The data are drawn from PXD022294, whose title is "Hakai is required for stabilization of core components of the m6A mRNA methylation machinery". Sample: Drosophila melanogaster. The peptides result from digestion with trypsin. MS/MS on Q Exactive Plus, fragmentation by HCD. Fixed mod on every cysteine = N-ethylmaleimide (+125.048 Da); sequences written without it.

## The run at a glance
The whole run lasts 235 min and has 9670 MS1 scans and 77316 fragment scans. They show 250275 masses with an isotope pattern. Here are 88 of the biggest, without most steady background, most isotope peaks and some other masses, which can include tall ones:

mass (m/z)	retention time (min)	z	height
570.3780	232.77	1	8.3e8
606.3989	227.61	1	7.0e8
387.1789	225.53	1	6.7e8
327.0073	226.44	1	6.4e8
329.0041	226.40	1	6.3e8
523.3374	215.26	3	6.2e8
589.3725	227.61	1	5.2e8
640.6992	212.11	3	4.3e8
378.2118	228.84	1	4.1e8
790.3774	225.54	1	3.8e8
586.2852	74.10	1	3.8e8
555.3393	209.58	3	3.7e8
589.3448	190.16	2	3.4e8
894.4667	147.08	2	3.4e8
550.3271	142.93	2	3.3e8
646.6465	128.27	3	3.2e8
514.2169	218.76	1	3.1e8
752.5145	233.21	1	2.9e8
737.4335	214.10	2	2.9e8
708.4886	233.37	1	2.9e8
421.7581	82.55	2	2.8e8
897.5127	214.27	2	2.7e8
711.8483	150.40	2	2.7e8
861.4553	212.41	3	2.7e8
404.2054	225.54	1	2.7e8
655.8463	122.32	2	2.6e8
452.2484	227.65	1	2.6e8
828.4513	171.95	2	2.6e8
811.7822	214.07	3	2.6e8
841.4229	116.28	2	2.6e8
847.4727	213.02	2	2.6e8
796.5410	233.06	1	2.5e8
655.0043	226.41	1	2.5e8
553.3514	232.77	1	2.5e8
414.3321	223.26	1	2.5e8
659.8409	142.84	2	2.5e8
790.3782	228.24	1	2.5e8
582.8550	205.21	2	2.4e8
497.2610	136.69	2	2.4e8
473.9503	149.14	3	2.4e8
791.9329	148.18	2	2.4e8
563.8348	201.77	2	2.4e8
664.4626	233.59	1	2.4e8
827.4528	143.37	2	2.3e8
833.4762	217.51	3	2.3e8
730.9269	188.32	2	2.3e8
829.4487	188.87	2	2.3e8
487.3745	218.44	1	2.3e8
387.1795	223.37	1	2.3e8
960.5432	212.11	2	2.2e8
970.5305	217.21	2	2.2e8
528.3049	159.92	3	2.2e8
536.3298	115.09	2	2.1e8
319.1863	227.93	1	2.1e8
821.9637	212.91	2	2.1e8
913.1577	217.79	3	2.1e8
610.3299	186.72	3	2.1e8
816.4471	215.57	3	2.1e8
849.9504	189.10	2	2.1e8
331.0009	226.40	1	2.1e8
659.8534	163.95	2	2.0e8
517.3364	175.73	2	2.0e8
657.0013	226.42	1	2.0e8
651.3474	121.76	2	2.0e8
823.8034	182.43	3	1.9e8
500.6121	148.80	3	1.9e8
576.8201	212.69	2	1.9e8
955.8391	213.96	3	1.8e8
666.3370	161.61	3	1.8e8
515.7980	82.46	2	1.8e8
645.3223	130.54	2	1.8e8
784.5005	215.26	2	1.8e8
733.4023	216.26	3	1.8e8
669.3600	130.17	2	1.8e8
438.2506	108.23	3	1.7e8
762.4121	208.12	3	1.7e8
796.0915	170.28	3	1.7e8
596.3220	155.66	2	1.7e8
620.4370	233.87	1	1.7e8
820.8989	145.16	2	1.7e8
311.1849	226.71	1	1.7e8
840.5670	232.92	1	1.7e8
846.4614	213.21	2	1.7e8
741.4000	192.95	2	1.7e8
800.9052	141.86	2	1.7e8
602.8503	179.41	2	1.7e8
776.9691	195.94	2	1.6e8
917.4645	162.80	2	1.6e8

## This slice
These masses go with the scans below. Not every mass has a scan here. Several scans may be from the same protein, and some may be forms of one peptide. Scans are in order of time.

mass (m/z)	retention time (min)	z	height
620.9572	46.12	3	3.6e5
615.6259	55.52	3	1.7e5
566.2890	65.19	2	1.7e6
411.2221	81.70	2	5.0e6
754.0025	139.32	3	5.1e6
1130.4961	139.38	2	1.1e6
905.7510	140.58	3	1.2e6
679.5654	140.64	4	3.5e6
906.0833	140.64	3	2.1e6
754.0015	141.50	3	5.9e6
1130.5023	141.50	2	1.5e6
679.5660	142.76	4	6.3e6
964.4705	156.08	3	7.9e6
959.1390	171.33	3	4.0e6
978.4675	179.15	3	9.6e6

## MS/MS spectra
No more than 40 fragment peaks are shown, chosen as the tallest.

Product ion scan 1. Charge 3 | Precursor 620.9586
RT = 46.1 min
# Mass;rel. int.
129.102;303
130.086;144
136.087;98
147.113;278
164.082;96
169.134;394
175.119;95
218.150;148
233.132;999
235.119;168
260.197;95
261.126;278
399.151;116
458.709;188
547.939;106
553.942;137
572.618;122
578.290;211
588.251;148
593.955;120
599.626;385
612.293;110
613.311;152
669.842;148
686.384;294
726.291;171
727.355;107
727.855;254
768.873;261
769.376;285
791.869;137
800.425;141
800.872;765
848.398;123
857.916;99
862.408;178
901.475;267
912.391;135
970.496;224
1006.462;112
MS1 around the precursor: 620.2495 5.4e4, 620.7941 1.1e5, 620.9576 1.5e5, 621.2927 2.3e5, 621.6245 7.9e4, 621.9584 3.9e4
Fragment ions:
y1-H2O	129.102
y1-NH3	130.086
y1	147.113
a2	233.132
y2	260.197
b2	261.126
b10 2+	588.251
p-CH4SO 3+	599.626
y12 2+	669.842
y6	686.384
y13 2+	727.355
y14-CH4SO 2+	768.873
y14-CH4SO 2+ isotope	769.376
y14-H2O 2+	791.869
y7	800.425
y14 2+	800.872
y8	901.475
Best hit: M[Oxidation]IM[Oxidation]DTQAHTNPNNTIK
Confidence: 0.99

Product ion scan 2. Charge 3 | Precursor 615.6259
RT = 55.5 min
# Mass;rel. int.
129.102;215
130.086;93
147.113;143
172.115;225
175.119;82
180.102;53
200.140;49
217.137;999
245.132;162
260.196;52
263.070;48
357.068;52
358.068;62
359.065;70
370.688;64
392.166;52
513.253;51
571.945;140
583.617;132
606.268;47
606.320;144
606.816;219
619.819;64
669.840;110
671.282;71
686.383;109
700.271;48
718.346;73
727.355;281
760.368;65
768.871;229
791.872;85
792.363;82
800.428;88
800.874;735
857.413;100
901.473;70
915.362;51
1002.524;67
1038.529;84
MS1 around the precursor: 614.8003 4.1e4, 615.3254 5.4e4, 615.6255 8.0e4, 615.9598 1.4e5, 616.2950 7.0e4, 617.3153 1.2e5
Compared with scan 1, this peptide measures about 16.00 Da lighter. Recurring here: scan 1's y1, y2, y6, y7, y8, y12 2+, y13 2+ and y14 2+. Shifted by that mass: that scan's b2 to 245.132.
Fragment ions:
y1-H2O	129.102
y1-NH3	130.086
y1	147.113
a2	217.137
b2	245.132
y2	260.196
internal M[Oxidation]D	263.070
b3	392.166
y15 3+	571.945
y12 2+	669.840
y6	686.383
y13-H2O 2+	718.346
y13 2+	727.355
y14-CH4SO 2+	768.871
y14-H2O 2+	791.872
y14-NH3 2+	792.363
y7	800.428
y14 2+	800.874
y15 2+	857.413
y8	901.473
y9	1038.529
Best hit: MIM[Oxidation]DTQAHTNPNNTIK
Confidence: 0.99

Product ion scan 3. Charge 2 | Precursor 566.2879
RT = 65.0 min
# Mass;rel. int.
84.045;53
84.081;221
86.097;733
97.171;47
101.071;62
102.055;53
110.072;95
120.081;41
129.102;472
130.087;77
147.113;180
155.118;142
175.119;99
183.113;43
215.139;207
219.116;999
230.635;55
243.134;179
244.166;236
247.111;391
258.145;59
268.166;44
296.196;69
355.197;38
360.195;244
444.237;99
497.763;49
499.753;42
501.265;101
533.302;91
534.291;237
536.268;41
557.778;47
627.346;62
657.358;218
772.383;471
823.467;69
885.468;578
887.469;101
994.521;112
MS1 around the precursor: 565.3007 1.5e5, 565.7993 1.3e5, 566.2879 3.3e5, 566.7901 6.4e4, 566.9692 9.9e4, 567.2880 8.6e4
Fragment ions:
imm(E-H2O)	84.045
imm(K-NH3)	84.081
imm(L/I)	86.097
imm(Q)	101.071
imm(E)	102.055
y1-H2O	129.102
y1-NH3	130.087
y1	147.113
b2-CH4SO	183.113
a2	219.116
y2	244.166
b2	247.111
b3-CH4SO	296.196
y3-NH3	355.197
b3	360.195
y4	501.265
p-CH4SO 2+	534.291
p-NH3 2+	557.778
y6	657.358
y7	772.383
y8	885.468
Best hit: M[Oxidation]VIDGVEQPK
Confidence: 0.99

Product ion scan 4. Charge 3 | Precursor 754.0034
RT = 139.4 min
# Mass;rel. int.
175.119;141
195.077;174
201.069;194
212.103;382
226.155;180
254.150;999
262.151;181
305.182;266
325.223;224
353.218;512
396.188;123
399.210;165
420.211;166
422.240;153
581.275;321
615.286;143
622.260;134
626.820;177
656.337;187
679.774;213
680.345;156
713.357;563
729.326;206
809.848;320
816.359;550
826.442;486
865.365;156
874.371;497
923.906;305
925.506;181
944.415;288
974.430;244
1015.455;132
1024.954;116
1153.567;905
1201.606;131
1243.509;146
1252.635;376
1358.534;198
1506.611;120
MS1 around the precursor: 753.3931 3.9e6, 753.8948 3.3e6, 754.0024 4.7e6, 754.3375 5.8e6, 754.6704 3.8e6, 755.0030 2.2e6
Fragment ions:
y1	175.119
b2-NH3	195.077
b2	212.103
y2	262.151
b4-H2O	396.188
y3	399.210
y5	615.286
y10 2+	622.260
y11 2+	679.774
y6	729.326
y13 2+	809.848
y7	816.359
y14-H2O 2+	865.365
y14 2+	874.371
y15 2+	923.906
y8	944.415
y16 2+	974.430
y9	1015.455
y17 2+	1024.954
y10	1243.509
y11	1358.534
Best hit: NPTTVELFDCAQSNSEHSR
Confidence: 0.99

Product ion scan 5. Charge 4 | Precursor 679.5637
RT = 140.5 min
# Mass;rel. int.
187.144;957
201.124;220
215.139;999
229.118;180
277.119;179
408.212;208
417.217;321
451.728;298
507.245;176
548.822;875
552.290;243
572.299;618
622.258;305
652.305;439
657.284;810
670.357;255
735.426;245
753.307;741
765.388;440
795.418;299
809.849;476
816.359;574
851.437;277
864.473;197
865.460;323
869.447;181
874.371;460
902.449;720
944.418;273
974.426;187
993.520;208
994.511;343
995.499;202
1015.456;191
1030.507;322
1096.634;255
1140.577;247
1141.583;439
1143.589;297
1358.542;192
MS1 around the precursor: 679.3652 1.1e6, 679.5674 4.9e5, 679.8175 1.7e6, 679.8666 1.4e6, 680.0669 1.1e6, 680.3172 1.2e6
Against scan 4, this peptide measures about 455.24 Da heavier. Recurring here: scan 4's y7, y8, y9, y10 2+, y11, y13 2+, y14 2+ and y16 2+.
Fragment ions:
a2	215.139
b5-H2O	552.290
y10 2+	622.258
b12-H2O 2+	670.357
y12 2+	753.307
y13 2+	809.849
y7	816.359
b8-H2O	851.437
b8	869.447
y14 2+	874.371
y8	944.418
y16 2+	974.426
y9	1015.456
y11	1358.542
Best hit: ELGRNPTTVELFDCAQSNSEHSR
Confidence: 0.90

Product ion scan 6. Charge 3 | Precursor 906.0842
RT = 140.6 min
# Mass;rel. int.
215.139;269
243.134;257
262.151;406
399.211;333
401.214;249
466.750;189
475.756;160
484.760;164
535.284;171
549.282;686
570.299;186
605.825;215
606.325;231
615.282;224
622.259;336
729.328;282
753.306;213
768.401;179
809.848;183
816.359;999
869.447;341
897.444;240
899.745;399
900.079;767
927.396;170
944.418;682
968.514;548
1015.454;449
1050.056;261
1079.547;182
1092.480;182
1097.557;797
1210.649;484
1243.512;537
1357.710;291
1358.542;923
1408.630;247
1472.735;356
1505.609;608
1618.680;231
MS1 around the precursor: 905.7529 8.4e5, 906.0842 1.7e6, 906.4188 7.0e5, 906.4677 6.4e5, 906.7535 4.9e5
Fragment ions:
a2	215.139
b2	243.134
y2	262.151
y3	399.211
b9-H2O 2+	475.756
b9 2+	484.760
b10 2+	549.282
b5	570.299
b11 2+	605.825
b11 2+ isotope	606.325
y5	615.282
y10 2+	622.259
y6	729.328
y12 2+	753.306
b7	768.401
y13 2+	809.848
y7	816.359
b8	869.447
p-H2O 3+	899.745
p-NH3 3+	900.079
y8-NH3	927.396
y8	944.418
b9	968.514
y9	1015.454
b10-H2O	1079.547
b10	1097.557
b11	1210.649
y10	1243.512
b12	1357.710
y11	1358.542
b13	1472.735
y12	1505.609
y13	1618.680
Best hit: ELGRNPTTVELFDCAQSNSEHSR via the M+1 peak
Confidence: 0.99

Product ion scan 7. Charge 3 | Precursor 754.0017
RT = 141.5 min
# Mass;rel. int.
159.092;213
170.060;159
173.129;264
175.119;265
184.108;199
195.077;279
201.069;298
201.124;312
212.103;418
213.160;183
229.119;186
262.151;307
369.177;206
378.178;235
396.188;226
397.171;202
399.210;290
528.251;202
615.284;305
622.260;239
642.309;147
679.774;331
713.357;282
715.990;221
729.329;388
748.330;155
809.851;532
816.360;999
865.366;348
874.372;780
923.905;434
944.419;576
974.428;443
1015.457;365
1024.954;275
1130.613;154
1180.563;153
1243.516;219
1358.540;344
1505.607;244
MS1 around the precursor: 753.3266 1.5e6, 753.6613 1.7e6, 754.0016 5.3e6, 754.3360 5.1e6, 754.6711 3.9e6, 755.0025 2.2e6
Same precursor as scan 4, but 2 min later. Recurring here: scan 4's y10 2+, y11, y11 2+, y13 2+, y14 2+, y15 2+, y16 2+ and y17 2+.
Fragment ions:
internal TV-CO	173.129
y1	175.119
a2	184.108
b2-NH3	195.077
internal TV	201.124
b2	212.103
internal VE	229.119
y2	262.151
b4-H2O	396.188
b4-NH3	397.171
y3	399.210
y4	528.251
y5	615.284
y10 2+	622.260
b6	642.309
y11 2+	679.774
y18 3+	715.990
y6	729.329
p-NH3 3+	748.330
y13 2+	809.851
y7	816.360
y14-H2O 2+	865.366
y14 2+	874.372
y15 2+	923.905
y8	944.419
y16 2+	974.428
y9	1015.457
y17 2+	1024.954
y10	1243.516
y11	1358.540
y12	1505.607
Best hit: NPTTVELFDCAQSNSEHSR
Confidence: 0.99

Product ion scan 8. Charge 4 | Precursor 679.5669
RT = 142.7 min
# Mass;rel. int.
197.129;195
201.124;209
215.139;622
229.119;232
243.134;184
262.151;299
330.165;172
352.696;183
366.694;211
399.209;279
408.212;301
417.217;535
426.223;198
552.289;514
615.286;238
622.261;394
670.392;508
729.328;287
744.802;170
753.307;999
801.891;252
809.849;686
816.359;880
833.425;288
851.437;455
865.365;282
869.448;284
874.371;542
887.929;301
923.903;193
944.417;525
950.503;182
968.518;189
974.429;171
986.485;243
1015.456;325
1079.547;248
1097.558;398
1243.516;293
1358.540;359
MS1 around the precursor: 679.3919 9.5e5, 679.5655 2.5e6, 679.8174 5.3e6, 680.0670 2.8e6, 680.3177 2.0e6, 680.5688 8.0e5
Same precursor as scan 5, but 2 min later. The peaks in common include scan 5's y8, y9, y10 2+, y11, y12 2+, y13 2+, y14 2+ and y16 2+.
Fragment ions:
internal TV	201.124
a2	215.139
internal VE	229.119
b2	243.134
y2	262.151
internal TVE	330.165
y3	399.209
b8-H2O 2+	426.223
b5-H2O	552.289
y5	615.286
y10 2+	622.261
y6	729.328
y12-NH3 2+	744.802
y12 2+	753.307
y13 2+	809.849
y7	816.359
b8-H2O	851.437
y14-H2O 2+	865.365
b8	869.448
y14 2+	874.371
y15 2+	923.903
y8	944.417
b9-H2O	950.503
b9	968.518
y16 2+	974.429
y9	1015.456
b10-H2O	1079.547
b10	1097.558
y10	1243.516
y11	1358.540
Best hit: ELGRNPTTVELFDCAQSNSEHSR
Confidence: 0.99

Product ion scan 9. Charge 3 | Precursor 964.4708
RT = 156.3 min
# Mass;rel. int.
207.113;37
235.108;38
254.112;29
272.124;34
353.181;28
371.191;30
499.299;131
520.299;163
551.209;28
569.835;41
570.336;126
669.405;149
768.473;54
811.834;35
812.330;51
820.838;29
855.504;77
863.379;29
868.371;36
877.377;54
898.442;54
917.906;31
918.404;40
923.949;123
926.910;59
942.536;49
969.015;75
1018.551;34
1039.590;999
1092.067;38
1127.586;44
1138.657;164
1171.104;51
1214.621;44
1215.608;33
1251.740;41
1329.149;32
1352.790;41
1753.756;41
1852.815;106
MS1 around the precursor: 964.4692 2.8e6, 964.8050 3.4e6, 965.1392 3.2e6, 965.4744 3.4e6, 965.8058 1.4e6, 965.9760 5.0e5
Fragment ions:
a2	207.113
b2	235.108
internal PSS-H2O	254.112
internal PSS	272.124
internal VPSS	371.191
y5	499.299
y11 2+	520.299
b5	551.209
y12 2+	569.835
y6	570.336
y7	669.405
y8	768.473
b15-H2O 2+	811.834
b15-NH3 2+	812.330
b15 2+	820.838
y9	855.504
b16-H2O 2+	868.371
b16 2+	877.377
b17-H2O 2+	917.906
b17-NH3 2+	918.404
b17 2+	926.910
y10	942.536
y19 2+	969.015
y20 2+	1018.551
y11	1039.590
y21 2+	1092.067
y22 2+	1127.586
y12	1138.657
y23 2+	1171.104
y24 2+	1214.621
y13	1251.740
y26 2+	1329.149
y14	1352.790
b16	1753.756
b17	1852.815
Best hit: FSDNSSAM[Oxidation]VGFDHQTIVPSSVVAPGAVR
Confidence: 0.99

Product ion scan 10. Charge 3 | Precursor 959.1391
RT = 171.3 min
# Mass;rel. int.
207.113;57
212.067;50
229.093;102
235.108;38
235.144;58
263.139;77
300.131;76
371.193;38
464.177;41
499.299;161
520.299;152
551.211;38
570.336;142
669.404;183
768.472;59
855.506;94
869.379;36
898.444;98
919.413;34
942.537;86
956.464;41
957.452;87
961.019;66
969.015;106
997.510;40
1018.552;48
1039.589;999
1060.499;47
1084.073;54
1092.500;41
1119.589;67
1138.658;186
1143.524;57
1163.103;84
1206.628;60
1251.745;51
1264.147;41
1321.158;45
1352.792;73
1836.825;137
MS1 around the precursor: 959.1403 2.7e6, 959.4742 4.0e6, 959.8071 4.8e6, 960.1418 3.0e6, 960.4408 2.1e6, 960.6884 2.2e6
Compared with scan 9, the neutral mass is about 16.00 Da lighter. Shared peaks include that scan's y10, y11, y11 2+, y12, y13, y14, y19 2+ and y20 2+. Shifted by that mass, divided by the ion's charge: that scan's b16 2+ to 869.379, b17 to 1836.825, y21 2+ to 1084.073, y22 2+ to 1119.589, y23 2+ to 1163.103.
Fragment ions:
a2	207.113
b2	235.108
internal VPSS	371.193
b4	464.177
y5	499.299
y11 2+	520.299
b5	551.211
y6	570.336
y7	669.404
y8	768.472
y9	855.506
b16 2+	869.379
y10	942.537
y19 2+	969.015
y20 2+	1018.552
y11	1039.589
y21 2+	1084.073
y22 2+	1119.589
y12	1138.658
y23 2+	1163.103
y24 2+	1206.628
y13	1251.745
y26 2+	1321.158
y14	1352.792
b17	1836.825
Best hit: FSDNSSAMVGFDHQTIVPSSVVAPGAVR
Confidence: 0.99

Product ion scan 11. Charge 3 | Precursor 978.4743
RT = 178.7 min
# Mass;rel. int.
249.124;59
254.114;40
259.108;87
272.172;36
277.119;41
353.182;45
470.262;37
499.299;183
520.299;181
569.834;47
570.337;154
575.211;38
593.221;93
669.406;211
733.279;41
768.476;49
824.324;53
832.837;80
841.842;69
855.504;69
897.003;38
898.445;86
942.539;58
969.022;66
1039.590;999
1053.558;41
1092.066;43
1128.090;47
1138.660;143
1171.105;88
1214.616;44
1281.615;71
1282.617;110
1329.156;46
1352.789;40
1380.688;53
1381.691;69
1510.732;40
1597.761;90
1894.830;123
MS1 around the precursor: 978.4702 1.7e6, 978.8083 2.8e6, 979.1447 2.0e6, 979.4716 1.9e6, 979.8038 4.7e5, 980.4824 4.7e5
Relative to scan 9, this peptide measures about 42.01 Da heavier. Recurring here: scan 9's y12, y12 2+, y14, y19 2+, y21 2+, y23 2+, y24 2+ and y26 2+. Moved by the same mass, divided by the ion's charge: that scan's b2 to 277.119, b5 to 593.221, b15 2+ to 841.842, b17 to 1894.830.
Fragment ions:
a2	249.124
b2-H2O	259.108
b2	277.119
internal PSSVV	470.262
y5	499.299
y11 2+	520.299
y12 2+	569.834
y6	570.337
b5-H2O	575.211
b5	593.221
y7	669.406
b7-H2O	733.279
y8	768.476
b15-H2O 2+	832.837
b15 2+	841.842
y9	855.504
y10	942.539
y19 2+	969.022
y11	1039.590
y21 2+	1092.066
y12	1138.660
y23 2+	1171.105
y24 2+	1214.616
y26 2+	1329.156
y14	1352.789
b17	1894.830
Best hit: [Acetyl]-FSDNSSAM[Oxidation]VGFDHQTIVPSSVVAPGAVR
Confidence: 0.85

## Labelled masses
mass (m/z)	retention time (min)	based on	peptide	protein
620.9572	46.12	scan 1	M[Oxidation]IM[Oxidation]DTQAHTNPNNTIK	Pfas
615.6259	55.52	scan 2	MIM[Oxidation]DTQAHTNPNNTIK	Pfas
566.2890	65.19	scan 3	M[Oxidation]VIDGVEQPK	Pfas
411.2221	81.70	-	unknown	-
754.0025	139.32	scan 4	NPTTVELFDCAQSNSEHSR	Pfas
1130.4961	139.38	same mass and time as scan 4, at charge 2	NPTTVELFDCAQSNSEHSR	Pfas
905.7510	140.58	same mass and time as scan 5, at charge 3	ELGRNPTTVELFDCAQSNSEHSR	Pfas
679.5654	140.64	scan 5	ELGRNPTTVELFDCAQSNSEHSR	Pfas
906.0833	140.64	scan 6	ELGRNPTTVELFDCAQSNSEHSR via the M+1 peak	Pfas
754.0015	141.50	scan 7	NPTTVELFDCAQSNSEHSR	Pfas
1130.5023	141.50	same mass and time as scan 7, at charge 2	NPTTVELFDCAQSNSEHSR	Pfas
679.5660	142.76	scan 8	ELGRNPTTVELFDCAQSNSEHSR	Pfas
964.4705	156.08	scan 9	FSDNSSAM[Oxidation]VGFDHQTIVPSSVVAPGAVR	Pfas
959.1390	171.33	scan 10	FSDNSSAMVGFDHQTIVPSSVVAPGAVR	Pfas
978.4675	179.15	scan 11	[Acetyl]-FSDNSSAM[Oxidation]VGFDHQTIVPSSVVAPGAVR	Pfas

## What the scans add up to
- Scans 1, 2, 3, 4, 5, 6, 7, 8, 9, 10 and 11: 5 peptides of Phosphoribosylformylglycinamidine synthase (Pfas, P35421). These scans cover residues 214-236, 244-253 and 258-301 of its 1354 residues.